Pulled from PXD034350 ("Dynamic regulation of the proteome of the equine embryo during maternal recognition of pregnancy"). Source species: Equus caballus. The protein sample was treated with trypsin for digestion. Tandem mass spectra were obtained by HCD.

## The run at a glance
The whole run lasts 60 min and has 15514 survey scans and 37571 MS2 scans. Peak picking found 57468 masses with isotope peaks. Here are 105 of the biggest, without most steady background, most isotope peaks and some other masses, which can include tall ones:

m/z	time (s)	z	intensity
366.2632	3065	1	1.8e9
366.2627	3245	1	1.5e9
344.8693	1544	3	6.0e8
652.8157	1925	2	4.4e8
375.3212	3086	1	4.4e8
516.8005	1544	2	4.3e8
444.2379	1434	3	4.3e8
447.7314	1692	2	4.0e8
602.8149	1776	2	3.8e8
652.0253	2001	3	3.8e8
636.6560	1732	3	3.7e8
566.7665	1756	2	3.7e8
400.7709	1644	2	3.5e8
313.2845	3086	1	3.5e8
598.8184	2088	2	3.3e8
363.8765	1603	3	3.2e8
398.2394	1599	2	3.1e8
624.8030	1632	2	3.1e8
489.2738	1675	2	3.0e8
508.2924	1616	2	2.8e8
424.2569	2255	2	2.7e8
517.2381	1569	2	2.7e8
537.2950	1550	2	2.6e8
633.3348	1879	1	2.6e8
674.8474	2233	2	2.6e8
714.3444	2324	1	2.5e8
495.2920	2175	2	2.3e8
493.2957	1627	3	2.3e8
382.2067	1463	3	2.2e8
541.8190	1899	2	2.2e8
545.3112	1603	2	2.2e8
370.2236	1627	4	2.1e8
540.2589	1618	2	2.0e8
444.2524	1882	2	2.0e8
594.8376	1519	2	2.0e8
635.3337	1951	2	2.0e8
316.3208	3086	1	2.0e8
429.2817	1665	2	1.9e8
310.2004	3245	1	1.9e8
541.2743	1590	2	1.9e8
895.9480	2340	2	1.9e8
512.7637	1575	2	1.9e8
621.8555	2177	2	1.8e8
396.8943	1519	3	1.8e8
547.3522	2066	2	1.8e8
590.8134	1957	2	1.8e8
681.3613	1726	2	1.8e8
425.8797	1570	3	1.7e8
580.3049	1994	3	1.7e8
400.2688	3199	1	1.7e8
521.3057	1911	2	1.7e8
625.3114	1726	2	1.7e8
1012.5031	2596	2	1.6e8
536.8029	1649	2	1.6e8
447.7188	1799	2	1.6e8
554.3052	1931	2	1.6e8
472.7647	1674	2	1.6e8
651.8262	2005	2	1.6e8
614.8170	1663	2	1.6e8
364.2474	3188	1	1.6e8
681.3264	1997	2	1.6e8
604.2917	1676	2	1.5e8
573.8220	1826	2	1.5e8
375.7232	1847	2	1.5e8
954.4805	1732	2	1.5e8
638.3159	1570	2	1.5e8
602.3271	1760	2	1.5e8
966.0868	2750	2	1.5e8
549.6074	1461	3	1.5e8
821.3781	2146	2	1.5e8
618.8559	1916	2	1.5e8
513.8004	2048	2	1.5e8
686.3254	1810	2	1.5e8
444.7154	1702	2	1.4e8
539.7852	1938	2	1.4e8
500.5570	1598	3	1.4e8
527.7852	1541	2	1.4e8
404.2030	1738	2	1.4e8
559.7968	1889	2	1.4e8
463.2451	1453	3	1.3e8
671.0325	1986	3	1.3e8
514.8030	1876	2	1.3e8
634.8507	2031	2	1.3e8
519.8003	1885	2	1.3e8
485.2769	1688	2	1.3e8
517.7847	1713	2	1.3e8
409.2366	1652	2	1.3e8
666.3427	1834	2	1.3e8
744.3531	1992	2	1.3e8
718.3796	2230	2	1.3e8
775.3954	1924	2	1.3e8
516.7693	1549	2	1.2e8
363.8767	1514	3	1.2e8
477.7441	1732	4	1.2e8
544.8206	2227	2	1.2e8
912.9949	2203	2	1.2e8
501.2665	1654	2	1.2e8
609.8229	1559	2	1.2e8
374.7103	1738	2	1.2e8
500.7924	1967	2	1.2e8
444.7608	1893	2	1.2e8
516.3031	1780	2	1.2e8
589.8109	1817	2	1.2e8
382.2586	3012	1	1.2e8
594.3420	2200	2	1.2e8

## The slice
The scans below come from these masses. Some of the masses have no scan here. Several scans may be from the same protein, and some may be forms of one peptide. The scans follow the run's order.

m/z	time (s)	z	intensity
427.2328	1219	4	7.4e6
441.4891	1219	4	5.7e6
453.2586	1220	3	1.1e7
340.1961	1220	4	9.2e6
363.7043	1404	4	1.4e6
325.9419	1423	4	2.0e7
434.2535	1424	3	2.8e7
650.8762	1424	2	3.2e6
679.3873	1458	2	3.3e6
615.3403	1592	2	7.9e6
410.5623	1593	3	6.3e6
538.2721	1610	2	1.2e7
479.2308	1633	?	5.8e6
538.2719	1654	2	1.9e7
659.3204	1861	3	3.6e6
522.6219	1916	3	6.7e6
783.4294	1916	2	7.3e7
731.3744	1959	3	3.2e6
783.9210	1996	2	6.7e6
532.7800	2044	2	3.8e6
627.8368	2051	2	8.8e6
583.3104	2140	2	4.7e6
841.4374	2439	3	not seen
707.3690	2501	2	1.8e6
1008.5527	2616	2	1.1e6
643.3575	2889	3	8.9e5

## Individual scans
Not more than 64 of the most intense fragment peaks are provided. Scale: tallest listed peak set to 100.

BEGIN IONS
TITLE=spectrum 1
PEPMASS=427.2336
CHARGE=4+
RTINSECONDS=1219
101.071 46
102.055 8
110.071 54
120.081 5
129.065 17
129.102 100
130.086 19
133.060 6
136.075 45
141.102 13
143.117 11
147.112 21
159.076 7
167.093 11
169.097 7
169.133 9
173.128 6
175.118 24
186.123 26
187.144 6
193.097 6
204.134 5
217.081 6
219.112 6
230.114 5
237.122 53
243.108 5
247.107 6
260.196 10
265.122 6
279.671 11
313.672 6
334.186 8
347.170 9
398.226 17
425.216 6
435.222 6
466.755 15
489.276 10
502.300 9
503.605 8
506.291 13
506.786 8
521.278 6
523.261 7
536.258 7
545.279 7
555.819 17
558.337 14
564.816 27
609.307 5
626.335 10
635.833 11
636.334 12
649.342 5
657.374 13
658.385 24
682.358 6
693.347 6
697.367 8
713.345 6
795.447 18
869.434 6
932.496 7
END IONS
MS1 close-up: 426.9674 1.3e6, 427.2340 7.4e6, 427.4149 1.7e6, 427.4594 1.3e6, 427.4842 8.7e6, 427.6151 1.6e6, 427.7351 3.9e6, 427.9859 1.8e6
Ion assignments:
ion	m/z
y1 +K	147.11
y2 +L	260.20
y4 +NQ	502.30
y6 +GV	658.39
y7 +H	795.45
y7^2	398.23
y8 +H	932.50
y8^2	466.76
y10^2 +PV	564.82
y12^2 +GK	657.37
b2 +GA	129.07
b3 +T	230.11
y1-H2O	129.10
y1-NH3	130.09
a2	101.07
int(PVH)	334.19
imm(H)	110.07
imm(Y)	136.08
First choice: GATYGKPVHHGVNQLK
Match probability: 99%

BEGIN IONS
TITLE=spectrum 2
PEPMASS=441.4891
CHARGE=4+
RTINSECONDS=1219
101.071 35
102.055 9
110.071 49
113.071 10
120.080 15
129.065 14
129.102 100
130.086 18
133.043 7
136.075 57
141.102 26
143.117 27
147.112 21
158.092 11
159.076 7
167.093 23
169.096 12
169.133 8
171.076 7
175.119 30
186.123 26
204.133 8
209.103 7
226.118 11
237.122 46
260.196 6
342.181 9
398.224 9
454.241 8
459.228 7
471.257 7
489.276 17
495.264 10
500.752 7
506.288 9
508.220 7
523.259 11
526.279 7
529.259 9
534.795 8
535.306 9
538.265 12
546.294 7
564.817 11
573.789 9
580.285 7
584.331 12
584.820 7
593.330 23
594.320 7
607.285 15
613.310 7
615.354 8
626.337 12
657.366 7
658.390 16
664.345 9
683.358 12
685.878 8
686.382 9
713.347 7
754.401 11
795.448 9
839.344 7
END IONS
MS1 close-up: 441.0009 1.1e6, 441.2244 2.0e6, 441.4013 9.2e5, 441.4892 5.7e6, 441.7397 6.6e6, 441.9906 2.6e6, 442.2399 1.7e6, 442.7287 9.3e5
Against scan 1, this peptide measures about 57.02 Da heavier. The peaks in common include scan 1's b2, y1, y2, y6, y7 and y7^2. Moved by the same mass, divided by the ion's charge: scan 1's y8^2 to 495.26, y10^2 to 593.33, y12^2 to 685.88.
Ion assignments:
ion	m/z
y1 +K	147.11
y2 +L	260.20
y6	658.39
y7 +H	795.45
y7^2	398.22
y8^2 +H[+57.0215]	495.26
y10^2 +PV	593.33
y11^2 +K	657.37
y12^2 +G	685.88
b2 +GA	129.07
b13^3	459.23
y1-H2O	129.10
y1-NH3	130.09
y5-NH3	584.33
y10-NH3^2	584.82
a2	101.07
imm(H)	110.07
imm(Y)	136.08
y12^2 13C	686.38
First choice: GATYGKPVH[+57.0215]HGVNQLK
Match probability: 85%

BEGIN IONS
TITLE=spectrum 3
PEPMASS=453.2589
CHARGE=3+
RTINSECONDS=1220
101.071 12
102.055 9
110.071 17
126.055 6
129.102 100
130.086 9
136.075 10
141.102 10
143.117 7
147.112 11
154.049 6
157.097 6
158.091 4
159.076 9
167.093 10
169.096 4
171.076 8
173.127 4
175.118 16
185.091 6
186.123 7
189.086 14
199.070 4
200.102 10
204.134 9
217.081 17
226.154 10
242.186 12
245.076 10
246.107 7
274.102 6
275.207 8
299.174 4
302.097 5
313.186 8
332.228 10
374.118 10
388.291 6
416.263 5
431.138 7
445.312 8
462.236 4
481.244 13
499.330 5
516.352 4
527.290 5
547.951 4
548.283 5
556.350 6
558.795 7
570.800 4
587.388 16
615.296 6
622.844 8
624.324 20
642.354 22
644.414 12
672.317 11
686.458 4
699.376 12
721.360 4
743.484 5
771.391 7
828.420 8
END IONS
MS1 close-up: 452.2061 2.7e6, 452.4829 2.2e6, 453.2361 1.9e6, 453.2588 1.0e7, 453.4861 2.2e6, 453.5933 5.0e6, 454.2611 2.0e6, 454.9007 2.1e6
Ion assignments:
ion	m/z
y1 +K	147.11
y2 +K	275.21
y3 +L	388.29
y4 +Q	516.35
y5 +A	587.39
y6 +V	686.46
y9^2 +D[+57.0215]EE	558.80
y10^2 +K	622.84
b2 +LK	242.19
b5 +D[+57.0215]EE	672.32
b6 +V	771.39
y1-H2O	129.10
y1-NH3	130.09
imm(Q)	101.07
imm(E)	102.06
First choice: LKD[+57.0215]EEVAQLKK
Match probability: 25%
Competing matches: LKDEE[+57.0215]VAQLKK (25%); LKDE[+57.0215]EVAQLKK (25%)
The doubt is over which residue is modified.

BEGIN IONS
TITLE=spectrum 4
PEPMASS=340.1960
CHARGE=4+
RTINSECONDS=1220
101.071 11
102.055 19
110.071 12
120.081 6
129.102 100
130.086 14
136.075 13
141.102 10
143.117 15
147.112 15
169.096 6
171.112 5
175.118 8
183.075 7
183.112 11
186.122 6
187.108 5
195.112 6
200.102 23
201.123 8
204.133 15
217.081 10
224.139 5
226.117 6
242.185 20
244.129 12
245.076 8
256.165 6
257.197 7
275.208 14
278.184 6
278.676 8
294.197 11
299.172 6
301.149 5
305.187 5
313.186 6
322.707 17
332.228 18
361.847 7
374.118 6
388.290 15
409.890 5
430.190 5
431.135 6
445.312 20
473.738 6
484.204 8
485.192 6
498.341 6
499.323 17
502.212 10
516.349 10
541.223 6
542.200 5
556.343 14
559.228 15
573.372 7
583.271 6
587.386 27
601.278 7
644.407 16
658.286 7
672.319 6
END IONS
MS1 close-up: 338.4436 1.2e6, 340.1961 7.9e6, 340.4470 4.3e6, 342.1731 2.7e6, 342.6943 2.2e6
Ion assignments:
ion	m/z
y1 +K	147.11
y2 +K	275.21
y3 +L	388.29
y4 +Q	516.35
y5 +A	587.39
y5^2	294.20
b1 +[+57.0215]-L	171.11
b5	672.32
y1-H2O	129.10
y1-NH3	130.09
y2-H2O	257.20
y4-H2O	498.34
y4-NH3	499.32
b2-H2O^2	141.10
a1	143.12
int(VAQ)	299.17
int(AQL)	313.19
int(DEE)	374.12
int(KDEE)	502.21
imm(Q)	101.07
imm(E)	102.06
First choice: [+57.0215]-LKDEEVAQLKK
Match probability: 25%
Competing matches: LKD[+57.0215]EEVAQLKK (15%); LKDE[+57.0215]EVAQLKK (15%); LKDEE[+57.0215]VAQLKK (15%)
The doubt is over which residue is modified.

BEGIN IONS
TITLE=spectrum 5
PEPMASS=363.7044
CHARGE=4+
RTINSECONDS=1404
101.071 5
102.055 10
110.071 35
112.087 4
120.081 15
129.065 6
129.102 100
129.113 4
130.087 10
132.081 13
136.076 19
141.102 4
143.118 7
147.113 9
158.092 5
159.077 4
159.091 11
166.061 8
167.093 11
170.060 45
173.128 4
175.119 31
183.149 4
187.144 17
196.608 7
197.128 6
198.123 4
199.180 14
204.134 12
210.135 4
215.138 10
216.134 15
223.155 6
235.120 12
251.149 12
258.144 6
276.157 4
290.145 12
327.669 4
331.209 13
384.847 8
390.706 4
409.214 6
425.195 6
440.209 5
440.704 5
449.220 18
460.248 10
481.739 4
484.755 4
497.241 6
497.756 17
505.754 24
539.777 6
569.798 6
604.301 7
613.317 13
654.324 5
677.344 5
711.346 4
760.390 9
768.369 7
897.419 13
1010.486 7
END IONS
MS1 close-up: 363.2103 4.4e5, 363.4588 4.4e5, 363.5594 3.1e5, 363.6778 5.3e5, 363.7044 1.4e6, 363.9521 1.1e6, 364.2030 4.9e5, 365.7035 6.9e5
Ion assignments:
ion	m/z
y1 +R	175.12
y3 +GV	331.21
y4 +E	460.25
y5 +H[+57.0215]	654.32
y5^2	327.67
y6 +N	768.37
y7 +E	897.42
y7^2	449.22
y8 +I	1010.49
y8^2	505.75
y9^2 +K	569.80
y10^2 +S	613.32
y10^3	409.21
y1-NH3	158.09
y7-H2O^2	440.21
y7-NH3^2	440.70
y8-NH3^2	497.24
y10-H2O^2	604.30
a2	199.18
imm(E)	102.06
imm(H)	110.07
imm(R-NH3)	112.09
imm(R)	129.11
First choice: IISKIENH[+57.0215]EGVR
Match probability: 85%

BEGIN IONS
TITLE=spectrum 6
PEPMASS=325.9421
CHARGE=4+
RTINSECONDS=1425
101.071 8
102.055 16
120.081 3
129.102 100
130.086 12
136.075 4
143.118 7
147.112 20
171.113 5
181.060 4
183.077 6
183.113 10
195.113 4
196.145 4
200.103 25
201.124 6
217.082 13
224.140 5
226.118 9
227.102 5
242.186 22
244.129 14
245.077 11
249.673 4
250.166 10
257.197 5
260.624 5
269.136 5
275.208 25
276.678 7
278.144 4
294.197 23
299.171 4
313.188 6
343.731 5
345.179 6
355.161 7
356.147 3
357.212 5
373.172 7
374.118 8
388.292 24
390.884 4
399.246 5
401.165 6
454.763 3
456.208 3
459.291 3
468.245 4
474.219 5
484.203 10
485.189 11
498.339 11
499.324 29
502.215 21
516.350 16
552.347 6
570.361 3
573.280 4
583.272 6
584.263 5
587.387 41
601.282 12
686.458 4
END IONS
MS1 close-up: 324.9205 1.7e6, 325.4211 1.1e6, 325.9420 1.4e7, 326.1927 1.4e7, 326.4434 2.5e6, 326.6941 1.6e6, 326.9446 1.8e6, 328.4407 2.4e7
Ion assignments:
ion	m/z
y1 +K	147.11
y2 +K	275.21
y3 +L	388.29
y4 +Q	516.35
y5 +A	587.39
y5^2	294.20
y6 +V	686.46
y6^2	343.73
b2 +LK	242.19
b3 +D	357.21
y1-H2O	129.10
y1-NH3	130.09
y2-H2O	257.20
y4-H2O	498.34
y4-NH3	499.32
y4-NH3^2	250.17
y5-NH3	570.36
y7-H2O^2	399.25
b4-H2O	468.25
int(VAQ)	299.17
int(AQL)	313.19
int(KDE-H2O)	355.16
int(KDE)	373.17
int(DEE)	374.12
int(KDEE)	502.22
imm(Q)	101.07
imm(E)	102.06
First choice: LKDEEVAQLKK
Match probability: 99%

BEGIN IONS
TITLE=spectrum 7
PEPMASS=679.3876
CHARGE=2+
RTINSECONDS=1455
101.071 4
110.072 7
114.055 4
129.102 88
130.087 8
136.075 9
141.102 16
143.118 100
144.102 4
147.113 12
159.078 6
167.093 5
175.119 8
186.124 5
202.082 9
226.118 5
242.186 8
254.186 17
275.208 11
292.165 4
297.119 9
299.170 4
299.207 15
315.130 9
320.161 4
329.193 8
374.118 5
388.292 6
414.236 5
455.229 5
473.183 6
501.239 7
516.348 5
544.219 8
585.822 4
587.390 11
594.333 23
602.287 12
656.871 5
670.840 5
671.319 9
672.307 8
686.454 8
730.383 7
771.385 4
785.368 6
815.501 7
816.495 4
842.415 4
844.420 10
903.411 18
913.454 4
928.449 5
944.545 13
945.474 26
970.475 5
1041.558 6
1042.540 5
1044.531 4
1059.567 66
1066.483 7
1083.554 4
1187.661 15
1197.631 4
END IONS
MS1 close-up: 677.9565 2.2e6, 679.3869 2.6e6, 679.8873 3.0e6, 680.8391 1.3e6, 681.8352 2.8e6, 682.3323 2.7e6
Compared with scan 6, the neutral mass is about 57.02 Da heavier. The peaks in common include scan 6's y1, y2, y3, y4, y5 and y6. Shifted by that mass: that scan's b2 to 299.21, b3 to 414.24.
Ion assignments:
ion	m/z
y1 +K	147.11
y2 +K	275.21
y3 +L	388.29
y4 +Q	516.35
y5 +A	587.39
y6 +V	686.45
y7 +E	815.50
y8 +E	944.55
y9 +D	1059.57
y10 +K	1187.66
y10^2	594.33
b2 +[+57.0215]-LK	299.21
b3 +D	414.24
b5 +EE	672.31
b6 +V	771.39
b7 +A	842.42
b8 +Q	970.48
b9 +L	1083.55
y1-H2O	129.10
y1-NH3	130.09
y9-H2O	1041.56
y9-NH3	1042.54
y10-NH3^2	585.82
a1	143.12
int(LK)	242.19
int(VAQ)	299.17
int(DEE)	374.12
imm(Q)	101.07
First choice: [+57.0215]-LKDEEVAQLKK
Match probability: 75%

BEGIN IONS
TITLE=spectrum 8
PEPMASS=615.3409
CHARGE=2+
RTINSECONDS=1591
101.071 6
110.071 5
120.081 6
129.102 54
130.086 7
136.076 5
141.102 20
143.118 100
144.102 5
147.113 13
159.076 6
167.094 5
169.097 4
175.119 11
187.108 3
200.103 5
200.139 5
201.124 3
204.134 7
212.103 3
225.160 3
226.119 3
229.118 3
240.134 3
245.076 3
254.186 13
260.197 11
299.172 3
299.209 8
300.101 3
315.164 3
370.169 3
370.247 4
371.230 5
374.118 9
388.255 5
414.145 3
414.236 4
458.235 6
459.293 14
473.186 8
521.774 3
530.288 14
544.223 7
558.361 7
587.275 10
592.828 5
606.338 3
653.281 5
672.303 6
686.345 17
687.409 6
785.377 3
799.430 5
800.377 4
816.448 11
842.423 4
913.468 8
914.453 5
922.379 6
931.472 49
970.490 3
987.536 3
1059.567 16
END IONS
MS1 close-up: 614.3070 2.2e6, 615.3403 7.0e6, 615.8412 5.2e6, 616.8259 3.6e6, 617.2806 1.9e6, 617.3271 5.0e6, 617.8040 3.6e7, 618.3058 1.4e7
Ion assignments:
ion	m/z
y1 +K	147.11
y2 +L	260.20
y3 +Q	388.26
y4 +A	459.29
y5 +V	558.36
y6 +E	687.41
y7 +E	816.45
y8 +D	931.47
y9 +K	1059.57
y9^2	530.29
b2 +[+57.0215]-LK	299.21
b3 +D	414.24
b7	842.42
b8 +Q	970.49
y1-H2O	129.10
y1-NH3	130.09
y3-H2O	370.25
y3-NH3	371.23
y8-H2O	913.47
y8-NH3	914.45
y9-NH3^2	521.77
a1	143.12
prec-H2O^2	606.34
int(AQ)	200.10
int(EV-CO)	201.12
int(EV)	229.12
int(DE)	245.08
int(VAQ)	299.17
int(DEE)	374.12
int(DEEV)	473.19
imm(Q)	101.07
First choice: [+57.0215]-LKDEEVAQLK
Match probability: 85%

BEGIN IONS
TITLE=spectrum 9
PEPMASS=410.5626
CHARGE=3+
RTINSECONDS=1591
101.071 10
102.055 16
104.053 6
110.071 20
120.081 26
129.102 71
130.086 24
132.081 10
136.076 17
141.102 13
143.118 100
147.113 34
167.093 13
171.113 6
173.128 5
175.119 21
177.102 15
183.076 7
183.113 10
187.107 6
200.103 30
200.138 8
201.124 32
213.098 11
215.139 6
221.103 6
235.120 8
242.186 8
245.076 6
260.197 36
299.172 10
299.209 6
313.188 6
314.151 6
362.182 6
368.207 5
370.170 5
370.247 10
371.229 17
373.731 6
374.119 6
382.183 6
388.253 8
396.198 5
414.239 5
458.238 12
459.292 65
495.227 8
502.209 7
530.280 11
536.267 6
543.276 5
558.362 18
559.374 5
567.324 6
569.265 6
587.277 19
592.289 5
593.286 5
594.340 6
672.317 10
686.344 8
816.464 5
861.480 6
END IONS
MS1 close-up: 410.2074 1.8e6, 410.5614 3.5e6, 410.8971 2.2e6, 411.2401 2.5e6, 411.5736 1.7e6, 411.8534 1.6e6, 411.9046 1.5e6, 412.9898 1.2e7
Same neutral mass as scan 8, in a different charge state and at about the same time. Recurring here: that scan's b2, b3, y1, y2, y3, y4, y5 and y9^2.
Ion assignments:
ion	m/z
y1 +K	147.11
y2 +L	260.20
y3 +Q	388.25
y4 +A	459.29
y5 +V	558.36
y9^2	530.28
b1 +[+57.0215]-L	171.11
b2 +K	299.21
b3 +D	414.24
b4 +E	543.28
b5 +E	672.32
y1-H2O	129.10
y1-NH3	130.09
y2-H2O	242.19
y3-H2O	370.25
y3-NH3	371.23
b2-H2O^2	141.10
a1	143.12
int(VAQ)	299.17
int(AQL)	313.19
int(DEE)	374.12
imm(Q)	101.07
imm(E)	102.06
First choice: [+57.0215]-LKDEEVAQLK
Match probability: 80%

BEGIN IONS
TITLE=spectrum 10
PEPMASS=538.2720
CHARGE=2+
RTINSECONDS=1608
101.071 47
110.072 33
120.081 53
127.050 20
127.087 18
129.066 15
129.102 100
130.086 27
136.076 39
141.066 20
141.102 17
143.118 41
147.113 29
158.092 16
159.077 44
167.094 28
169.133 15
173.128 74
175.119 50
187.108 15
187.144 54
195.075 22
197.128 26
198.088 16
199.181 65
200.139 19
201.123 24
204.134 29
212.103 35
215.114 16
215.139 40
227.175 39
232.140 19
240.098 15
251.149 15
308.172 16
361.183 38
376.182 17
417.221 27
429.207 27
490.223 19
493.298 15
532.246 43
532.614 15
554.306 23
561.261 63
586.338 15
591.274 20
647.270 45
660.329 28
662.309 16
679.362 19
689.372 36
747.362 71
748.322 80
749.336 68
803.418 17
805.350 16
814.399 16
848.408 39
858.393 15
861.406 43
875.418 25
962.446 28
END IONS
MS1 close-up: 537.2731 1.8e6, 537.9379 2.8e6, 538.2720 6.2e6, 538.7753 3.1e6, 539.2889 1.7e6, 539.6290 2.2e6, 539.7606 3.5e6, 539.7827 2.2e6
Ion assignments:
ion	m/z
y1 +R	175.12
y2 +E[+57.0215]	361.18
y3 +E	490.22
y4 +A	561.26
y5 +V	660.33
y6 +S	747.36
y7 +Q	875.42
b2 +SL	201.12
y1-NH3	158.09
y7-NH3	858.39
y7-H2O^2	429.21
a2	173.13
imm(Q)	101.07
First choice: SLQSVAEE[+57.0215]R
Match probability: 65%
Competing matches: SLQSVAE[+57.0215]ER (5%)
The doubt is over which residue is modified.

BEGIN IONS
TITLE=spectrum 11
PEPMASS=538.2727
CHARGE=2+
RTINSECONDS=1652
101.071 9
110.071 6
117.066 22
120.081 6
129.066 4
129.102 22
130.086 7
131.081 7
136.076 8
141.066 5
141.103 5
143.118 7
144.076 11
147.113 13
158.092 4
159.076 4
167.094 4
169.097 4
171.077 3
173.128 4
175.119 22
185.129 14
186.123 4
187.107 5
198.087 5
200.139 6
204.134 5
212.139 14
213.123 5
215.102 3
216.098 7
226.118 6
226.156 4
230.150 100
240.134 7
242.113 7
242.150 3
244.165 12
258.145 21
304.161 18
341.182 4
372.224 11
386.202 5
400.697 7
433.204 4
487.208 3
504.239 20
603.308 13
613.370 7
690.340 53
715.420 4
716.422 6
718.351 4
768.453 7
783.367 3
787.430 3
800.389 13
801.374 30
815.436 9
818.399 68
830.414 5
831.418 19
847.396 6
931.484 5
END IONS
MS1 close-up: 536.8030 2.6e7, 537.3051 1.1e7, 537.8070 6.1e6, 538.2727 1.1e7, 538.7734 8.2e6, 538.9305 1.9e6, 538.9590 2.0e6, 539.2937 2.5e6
Ion assignments:
ion	m/z
y1 +R	175.12
y2 +E	304.16
y3 +E	433.20
y4 +A	504.24
y5 +V	603.31
y6 +S	690.34
y7 +Q	818.40
y8 +L	931.48
b2 +[+57.0215]-SL	258.15
b3 +Q	386.20
y1-NH3	158.09
y7-H2O	800.39
y7-NH3	801.37
y7-H2O^2	400.70
b2-H2O	240.13
a1	117.07
a2	230.15
int(SV-H2O)	169.10
int(SV)	187.11
int(QS-H2O)	198.09
int(QS)	216.10
int(LQ)	242.15
imm(Q)	101.07
First choice: [+57.0215]-SLQSVAEER
Match probability: 80%

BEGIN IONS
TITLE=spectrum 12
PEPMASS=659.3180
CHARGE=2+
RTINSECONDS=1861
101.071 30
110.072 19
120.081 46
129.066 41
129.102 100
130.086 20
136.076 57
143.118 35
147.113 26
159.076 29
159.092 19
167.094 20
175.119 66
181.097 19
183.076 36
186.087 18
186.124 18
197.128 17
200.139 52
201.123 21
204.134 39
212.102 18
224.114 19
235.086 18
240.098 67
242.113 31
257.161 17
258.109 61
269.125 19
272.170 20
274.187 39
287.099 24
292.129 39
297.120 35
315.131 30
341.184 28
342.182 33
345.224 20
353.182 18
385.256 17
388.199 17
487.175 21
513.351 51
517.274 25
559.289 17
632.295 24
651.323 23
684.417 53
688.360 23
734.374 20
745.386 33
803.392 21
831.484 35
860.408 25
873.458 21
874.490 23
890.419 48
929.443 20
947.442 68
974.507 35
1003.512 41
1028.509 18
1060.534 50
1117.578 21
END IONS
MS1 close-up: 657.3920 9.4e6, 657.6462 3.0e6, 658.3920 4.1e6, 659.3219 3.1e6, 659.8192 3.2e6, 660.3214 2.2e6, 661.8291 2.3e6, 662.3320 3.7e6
Ion assignments:
ion	m/z
y1 +R	175.12
y2 +V	274.19
y3 +A	345.22
y4 +D[+57.0215]	517.27
y5 +D	632.30
y6 +I	745.39
y7 +D	860.41
y8 +S	947.44
y9 +I	1060.53
b2 +EQ	258.11
y2-NH3	257.16
y8-H2O	929.44
b2-H2O	240.10
b3-H2O	353.18
imm(Q)	101.07
First choice: EQISDIDD[+57.0215]AVR
Match probability: 70%

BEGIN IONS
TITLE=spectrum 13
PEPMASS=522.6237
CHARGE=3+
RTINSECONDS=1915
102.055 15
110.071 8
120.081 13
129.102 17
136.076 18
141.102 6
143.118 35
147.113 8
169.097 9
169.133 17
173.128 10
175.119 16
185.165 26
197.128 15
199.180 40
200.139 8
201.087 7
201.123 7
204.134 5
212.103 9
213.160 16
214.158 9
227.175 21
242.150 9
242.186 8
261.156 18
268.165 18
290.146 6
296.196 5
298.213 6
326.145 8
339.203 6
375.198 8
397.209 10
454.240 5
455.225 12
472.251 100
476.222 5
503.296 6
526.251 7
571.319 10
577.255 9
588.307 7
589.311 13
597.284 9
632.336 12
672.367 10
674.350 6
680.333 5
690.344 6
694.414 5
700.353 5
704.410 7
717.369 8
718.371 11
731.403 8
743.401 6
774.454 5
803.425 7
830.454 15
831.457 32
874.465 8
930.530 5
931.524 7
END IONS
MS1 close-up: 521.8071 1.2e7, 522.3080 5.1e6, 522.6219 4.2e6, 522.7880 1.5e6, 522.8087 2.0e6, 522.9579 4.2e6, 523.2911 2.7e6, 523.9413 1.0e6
Ion assignments:
ion	m/z
y1 +K	147.11
y2 +N	261.16
y3 +N	375.20
y4 +P	472.25
y5 +V	571.32
y6 +T	672.37
y7 +A	743.40
b2 +LI	227.18
b3 +A	298.21
b7	694.41
y1-H2O	129.10
y4-H2O	454.24
y4-NH3	455.23
y14-NH3^2	718.37
a2	199.18
int(APV)	268.17
int(PNN)	326.15
int(APVA)	339.20
int(PVAE)	397.21
int(PVAEE)	526.25
int(PVAEEA)	597.28
imm(E)	102.06
First choice: LIAPVAEEATVPNNK
Match probability: 99%

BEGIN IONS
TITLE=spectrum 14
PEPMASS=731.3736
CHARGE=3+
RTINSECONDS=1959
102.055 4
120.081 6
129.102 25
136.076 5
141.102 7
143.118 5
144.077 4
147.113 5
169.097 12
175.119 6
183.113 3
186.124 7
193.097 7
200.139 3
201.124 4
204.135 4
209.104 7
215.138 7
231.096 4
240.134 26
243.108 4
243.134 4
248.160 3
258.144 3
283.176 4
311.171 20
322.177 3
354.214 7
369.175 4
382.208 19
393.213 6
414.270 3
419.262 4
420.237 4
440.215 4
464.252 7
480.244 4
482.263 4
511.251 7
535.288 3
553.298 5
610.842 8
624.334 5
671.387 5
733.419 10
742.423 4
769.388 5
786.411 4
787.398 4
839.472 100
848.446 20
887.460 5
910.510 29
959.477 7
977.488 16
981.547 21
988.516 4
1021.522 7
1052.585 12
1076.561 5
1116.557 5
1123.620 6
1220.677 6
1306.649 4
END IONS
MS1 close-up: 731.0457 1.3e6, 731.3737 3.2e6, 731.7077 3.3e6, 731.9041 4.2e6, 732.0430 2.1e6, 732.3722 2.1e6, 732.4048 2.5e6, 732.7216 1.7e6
Ion assignments:
ion	m/z
y1 +K	147.11
y4 +GSK	419.26
y8	733.42
y9 +N[+0.9840]	848.45
y10 +E	977.49
y11 +V	1076.56
y13 +TE	1306.65
b2 +EK	258.14
b7	787.40
b10 +VTE	1116.56
y1-H2O	129.10
y10-H2O	959.48
y10-H2O^2	480.24
b2-H2O	240.13
b7-H2O	769.39
a1	102.06
int(KGP)	283.18
imm(F)	120.08
First choice: EKGPDFLVTEVEN[+0.9840]GGSLGSKK
Match probability: 90%

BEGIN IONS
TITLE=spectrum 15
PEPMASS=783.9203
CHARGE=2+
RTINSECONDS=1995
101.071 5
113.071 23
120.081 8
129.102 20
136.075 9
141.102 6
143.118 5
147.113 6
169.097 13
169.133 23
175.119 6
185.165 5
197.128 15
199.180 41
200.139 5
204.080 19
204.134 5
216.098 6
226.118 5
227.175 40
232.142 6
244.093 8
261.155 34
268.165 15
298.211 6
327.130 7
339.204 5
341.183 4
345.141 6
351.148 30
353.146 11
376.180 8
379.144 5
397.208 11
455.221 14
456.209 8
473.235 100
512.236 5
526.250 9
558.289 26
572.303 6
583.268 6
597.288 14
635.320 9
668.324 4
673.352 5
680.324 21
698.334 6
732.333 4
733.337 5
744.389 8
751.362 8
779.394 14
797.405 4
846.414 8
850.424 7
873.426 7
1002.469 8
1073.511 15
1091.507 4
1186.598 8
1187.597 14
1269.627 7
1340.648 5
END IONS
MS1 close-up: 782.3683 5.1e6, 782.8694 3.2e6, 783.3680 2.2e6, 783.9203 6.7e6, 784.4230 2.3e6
Relative to scan 13, this peptide measures about 0.98 Da heavier. The peaks in common include scan 13's b2, b3, y1 and y2. Moved by the same mass: that scan's y3 to 376.18, y4 to 473.24, y5 to 572.30, y6 to 673.35, y7 to 744.39.
Ion assignments:
ion	m/z
y1 +K	147.11
y2 +N	261.16
y3 +N[+0.9840]	376.18
y4 +P	473.24
y5 +V	572.30
y6 +T	673.35
y7 +A	744.39
y8 +E	873.43
y9 +E	1002.47
y10 +A	1073.51
y12 +PV	1269.63
y12^2	635.32
b2 +LI	227.18
b3 +A	298.21
y1-H2O	129.10
y4-H2O	455.22
y4-NH3	456.21
a2	199.18
int(AP-CO)	141.10
int(AP)	169.10
int(PV-CO)	169.13
int(PV)	197.13
int(APV)	268.17
int(PN[+0.9840]N)	327.13
int(APVA)	339.20
int(PVAE)	397.21
int(PVAEE)	526.25
int(PVAEEA)	597.29
First choice: LIAPVAEEATVPN[+0.9840]NK
Match probability: 90%
Competing matches: LIAPVAEEATVPNN[+0.9840]K (5%)
The doubt is over which residue is modified.

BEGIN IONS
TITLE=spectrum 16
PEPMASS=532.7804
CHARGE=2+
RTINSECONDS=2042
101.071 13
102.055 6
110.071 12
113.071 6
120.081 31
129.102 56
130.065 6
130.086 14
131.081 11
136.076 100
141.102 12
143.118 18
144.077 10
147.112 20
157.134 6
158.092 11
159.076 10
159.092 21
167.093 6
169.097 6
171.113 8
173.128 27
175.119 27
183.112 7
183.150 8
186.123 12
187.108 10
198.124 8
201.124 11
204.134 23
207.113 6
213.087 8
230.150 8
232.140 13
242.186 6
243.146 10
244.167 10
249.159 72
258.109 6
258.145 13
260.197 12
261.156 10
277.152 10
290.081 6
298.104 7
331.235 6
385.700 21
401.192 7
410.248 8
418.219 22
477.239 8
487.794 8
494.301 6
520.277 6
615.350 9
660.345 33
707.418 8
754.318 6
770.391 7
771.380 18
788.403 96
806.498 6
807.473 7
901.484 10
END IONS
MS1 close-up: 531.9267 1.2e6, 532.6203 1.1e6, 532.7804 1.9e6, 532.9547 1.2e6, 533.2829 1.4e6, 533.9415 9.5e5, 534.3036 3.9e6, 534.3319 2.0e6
Ion assignments: -
First choice: not identified

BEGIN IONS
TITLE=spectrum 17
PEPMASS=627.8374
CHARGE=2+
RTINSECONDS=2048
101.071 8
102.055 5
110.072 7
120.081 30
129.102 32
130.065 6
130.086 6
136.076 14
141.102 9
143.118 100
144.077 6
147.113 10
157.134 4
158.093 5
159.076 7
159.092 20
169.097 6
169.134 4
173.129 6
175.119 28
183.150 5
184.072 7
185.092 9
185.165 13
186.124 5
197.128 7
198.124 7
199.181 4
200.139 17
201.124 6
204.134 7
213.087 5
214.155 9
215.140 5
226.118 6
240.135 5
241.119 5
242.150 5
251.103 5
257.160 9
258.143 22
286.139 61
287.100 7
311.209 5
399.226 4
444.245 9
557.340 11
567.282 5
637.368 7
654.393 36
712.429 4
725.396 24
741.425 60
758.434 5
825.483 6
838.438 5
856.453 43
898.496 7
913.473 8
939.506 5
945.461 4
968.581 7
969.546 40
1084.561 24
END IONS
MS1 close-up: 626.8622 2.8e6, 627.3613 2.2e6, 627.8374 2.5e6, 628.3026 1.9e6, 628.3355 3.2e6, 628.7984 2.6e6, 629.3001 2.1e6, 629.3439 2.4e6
Ion assignments:
ion	m/z
y1 +R	175.12
y5	557.34
y6 +P	654.39
y7 +S	741.43
y8 +D	856.45
y10 +DI	1084.56
b2 +[+57.0215]-LD	286.14
b3 +I	399.23
y1-NH3	158.09
y6-NH3	637.37
y8-H2O	838.44
a1	143.12
a2	258.14
int(SP)	185.09
int(IT-H2O)	197.13
int(IT)	215.14
First choice: [+57.0215]-LDIDSPPITAR
Match probability: 80%

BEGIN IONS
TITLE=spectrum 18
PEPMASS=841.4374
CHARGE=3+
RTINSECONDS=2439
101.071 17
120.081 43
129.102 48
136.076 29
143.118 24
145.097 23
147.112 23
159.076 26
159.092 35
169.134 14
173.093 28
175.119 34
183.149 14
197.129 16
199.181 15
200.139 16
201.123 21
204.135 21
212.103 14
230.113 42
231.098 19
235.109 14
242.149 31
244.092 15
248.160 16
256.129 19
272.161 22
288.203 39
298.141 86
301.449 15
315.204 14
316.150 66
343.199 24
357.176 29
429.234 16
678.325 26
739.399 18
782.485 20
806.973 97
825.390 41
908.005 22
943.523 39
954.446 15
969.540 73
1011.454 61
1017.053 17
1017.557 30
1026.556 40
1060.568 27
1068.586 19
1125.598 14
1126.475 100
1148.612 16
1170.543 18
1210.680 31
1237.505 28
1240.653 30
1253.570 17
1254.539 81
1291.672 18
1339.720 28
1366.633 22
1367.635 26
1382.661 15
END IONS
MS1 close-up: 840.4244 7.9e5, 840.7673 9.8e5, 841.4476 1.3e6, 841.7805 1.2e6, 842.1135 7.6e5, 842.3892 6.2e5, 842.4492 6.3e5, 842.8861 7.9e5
Ion assignments:
ion	m/z
y1 +K	147.11
y2 +T	248.16
y14^2	806.97
y16^2 +SD	908.01
y17^2 +A	943.52
y18^2 +F	1017.05
y19^2 +S	1060.57
b2 +TA	173.09
y1-H2O	129.10
y6-H2O^2	343.20
b3-H2O	256.13
a2	145.10
int(AVA)	242.15
int(ALD[+57.0215])	357.18
imm(F)	120.08
imm(Y)	136.08
y18^2 13C	1017.56
First choice: TATESFASDPILYRPVAVALD[+57.0215]TK
Match probability: 30%

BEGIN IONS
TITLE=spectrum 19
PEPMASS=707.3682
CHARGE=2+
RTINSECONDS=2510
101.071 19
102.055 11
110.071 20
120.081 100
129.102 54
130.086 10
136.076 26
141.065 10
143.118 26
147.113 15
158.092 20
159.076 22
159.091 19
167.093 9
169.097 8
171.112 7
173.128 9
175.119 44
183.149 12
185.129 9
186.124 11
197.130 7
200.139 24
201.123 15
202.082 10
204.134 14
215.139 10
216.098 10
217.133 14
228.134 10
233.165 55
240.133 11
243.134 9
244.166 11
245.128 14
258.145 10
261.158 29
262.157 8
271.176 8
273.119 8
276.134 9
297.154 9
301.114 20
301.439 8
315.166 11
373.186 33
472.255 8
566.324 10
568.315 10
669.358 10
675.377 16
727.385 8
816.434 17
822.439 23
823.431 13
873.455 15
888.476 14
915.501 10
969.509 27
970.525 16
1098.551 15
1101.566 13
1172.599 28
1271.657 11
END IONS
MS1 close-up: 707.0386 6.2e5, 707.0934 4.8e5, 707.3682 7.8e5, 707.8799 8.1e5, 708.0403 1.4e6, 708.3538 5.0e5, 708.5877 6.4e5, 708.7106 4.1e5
Ion assignments:
ion	m/z
y1 +R	175.12
y6	675.38
y7 +F	822.44
y8 +F	969.51
y9 +E	1098.55
b2 +NS	202.08
b3 +L	315.17
y1-NH3	158.09
b3-H2O	297.15
imm(Q)	101.07
imm(E)	102.06
imm(F)	120.08
First choice: NSLEFFTSLAQR selected as M+1
Match probability: 90%

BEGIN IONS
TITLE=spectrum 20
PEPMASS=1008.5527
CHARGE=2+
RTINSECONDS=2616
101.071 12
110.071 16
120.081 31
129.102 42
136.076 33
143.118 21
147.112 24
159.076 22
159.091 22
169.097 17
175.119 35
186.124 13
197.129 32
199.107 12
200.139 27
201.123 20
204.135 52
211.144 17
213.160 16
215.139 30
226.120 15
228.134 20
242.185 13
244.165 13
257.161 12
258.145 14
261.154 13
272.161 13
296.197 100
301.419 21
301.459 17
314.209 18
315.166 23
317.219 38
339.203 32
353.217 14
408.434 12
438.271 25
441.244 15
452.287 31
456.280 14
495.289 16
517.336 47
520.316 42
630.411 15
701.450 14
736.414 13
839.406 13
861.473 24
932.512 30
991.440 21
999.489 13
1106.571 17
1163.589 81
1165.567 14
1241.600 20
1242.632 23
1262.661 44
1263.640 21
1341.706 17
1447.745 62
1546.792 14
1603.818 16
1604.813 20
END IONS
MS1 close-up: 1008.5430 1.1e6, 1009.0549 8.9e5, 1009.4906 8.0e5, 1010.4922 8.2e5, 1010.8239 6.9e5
Ion assignments: -
First choice: no peptide assigned

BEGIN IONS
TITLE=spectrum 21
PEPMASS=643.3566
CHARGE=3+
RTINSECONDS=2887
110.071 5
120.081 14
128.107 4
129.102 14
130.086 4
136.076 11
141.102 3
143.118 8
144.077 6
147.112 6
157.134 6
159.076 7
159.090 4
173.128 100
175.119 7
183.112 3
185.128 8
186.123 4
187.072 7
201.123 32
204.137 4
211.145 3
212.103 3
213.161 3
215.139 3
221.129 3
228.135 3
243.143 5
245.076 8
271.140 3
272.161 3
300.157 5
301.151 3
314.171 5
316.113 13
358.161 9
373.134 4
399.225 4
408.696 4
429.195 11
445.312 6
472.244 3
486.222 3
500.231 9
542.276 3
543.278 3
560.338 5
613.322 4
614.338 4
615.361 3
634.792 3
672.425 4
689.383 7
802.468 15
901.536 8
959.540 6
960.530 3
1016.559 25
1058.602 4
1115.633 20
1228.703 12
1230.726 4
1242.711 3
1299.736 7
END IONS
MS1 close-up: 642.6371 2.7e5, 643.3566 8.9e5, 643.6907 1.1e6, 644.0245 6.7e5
Ion assignments:
ion	m/z
y1 +K	147.11
y3 +K[+57.0215]L	445.31
y4 +D	560.34
y5 +E	689.38
y6 +L	802.47
y7 +V	901.54
y8 +D	1016.56
y9 +V	1115.63
y10 +L	1228.70
y11 +A	1299.74
b2 +SL	201.12
b3 +A	272.16
y1-H2O	129.10
y1-NH3	130.09
b2-H2O	183.11
a2	173.13
int(LA-CO)	157.13
int(AD-CO)	159.08
int(LA)	185.13
int(AD)	187.07
int(LV)	213.16
int(DE)	245.08
int(LAD)	300.16
int(DK[+57.0215])	301.15
int(ELA)	314.17
int(ADE)	316.11
int(DEL)	358.16
int(ALVD)	399.23
int(LADE)	429.20
int(LEDK[+57.0215])	543.28
First choice: SLADELALVDVLEDK[+57.0215]LK
Match probability: 65%
Competing matches: SLADELALVDVLED[+57.0215]KLK (5%)
The doubt is over which residue is modified.

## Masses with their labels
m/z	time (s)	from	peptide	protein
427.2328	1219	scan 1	GATYGKPVHHGVNQLK	RPL15
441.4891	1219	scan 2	GATYGKPVH[+57.0215]HGVNQLK	RPL15
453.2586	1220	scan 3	LKD[+57.0215]EEVAQLKK (only a guess)	LDHB, if the peptide is right
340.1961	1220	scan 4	[+57.0215]-LKDEEVAQLKK (only a guess)	LDHB, if the peptide is right
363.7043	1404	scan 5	IISKIENH[+57.0215]EGVR	PKM
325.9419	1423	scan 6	LKDEEVAQLKK	LDHB
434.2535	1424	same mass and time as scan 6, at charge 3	LKDEEVAQLKK	LDHB
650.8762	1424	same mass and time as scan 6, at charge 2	LKDEEVAQLKK	LDHB
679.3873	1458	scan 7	[+57.0215]-LKDEEVAQLKK (uncertain)	LDHB, if the peptide is right
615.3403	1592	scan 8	[+57.0215]-LKDEEVAQLK	LDHB
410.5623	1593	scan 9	[+57.0215]-LKDEEVAQLK (uncertain)	LDHB, if the peptide is right
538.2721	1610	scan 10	SLQSVAEE[+57.0215]R (uncertain)	RPL15, if the peptide is right
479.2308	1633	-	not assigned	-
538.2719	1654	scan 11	[+57.0215]-SLQSVAEER (uncertain)	RPL15, if the peptide is right
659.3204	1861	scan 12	EQISDIDD[+57.0215]AVR (uncertain)	SUB1, if the peptide is right
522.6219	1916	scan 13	LIAPVAEEATVPNNK	LDHB
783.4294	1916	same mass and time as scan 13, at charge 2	LIAPVAEEATVPNNK	LDHB
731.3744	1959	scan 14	EKGPDFLVTEVEN[+0.9840]GGSLGSKK	PKM
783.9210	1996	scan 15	LIAPVAEEATVPN[+0.9840]NK (site uncertain)	LDHB
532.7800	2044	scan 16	not assigned	-
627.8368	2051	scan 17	[+57.0215]-LDIDSPPITAR (uncertain)	PKM, if the peptide is right
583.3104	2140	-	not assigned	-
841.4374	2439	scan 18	TATESFASDPILYRPVAVALD[+57.0215]TK (only a guess)	PKM, if the peptide is right
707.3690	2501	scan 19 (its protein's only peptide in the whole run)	NSLEFFTSLAQR selected as M+1	GNL3 (rests on one peptide)
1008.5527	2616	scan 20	not assigned	-
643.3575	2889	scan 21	SLADELALVDVLEDK[+57.0215]LK (uncertain)	LDHB, if the peptide is right

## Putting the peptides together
- Scans 5 and 14: 2 peptides of Pyruvate kinase (PKM, A0A3Q2I196). These scans cover residues 253-273 and 333-344 of its 597 residues. Scans 17 and 18 may belong here too.
- Scans 6, 8, 13 and 15: 3 peptides of L-lactate dehydrogenase (LDHB, A0A3Q2LJK9). These scans cover residues 65-79 and 365-375 of its 390 residues. Scans 3, 4, 7, 9 and 21 may belong here too.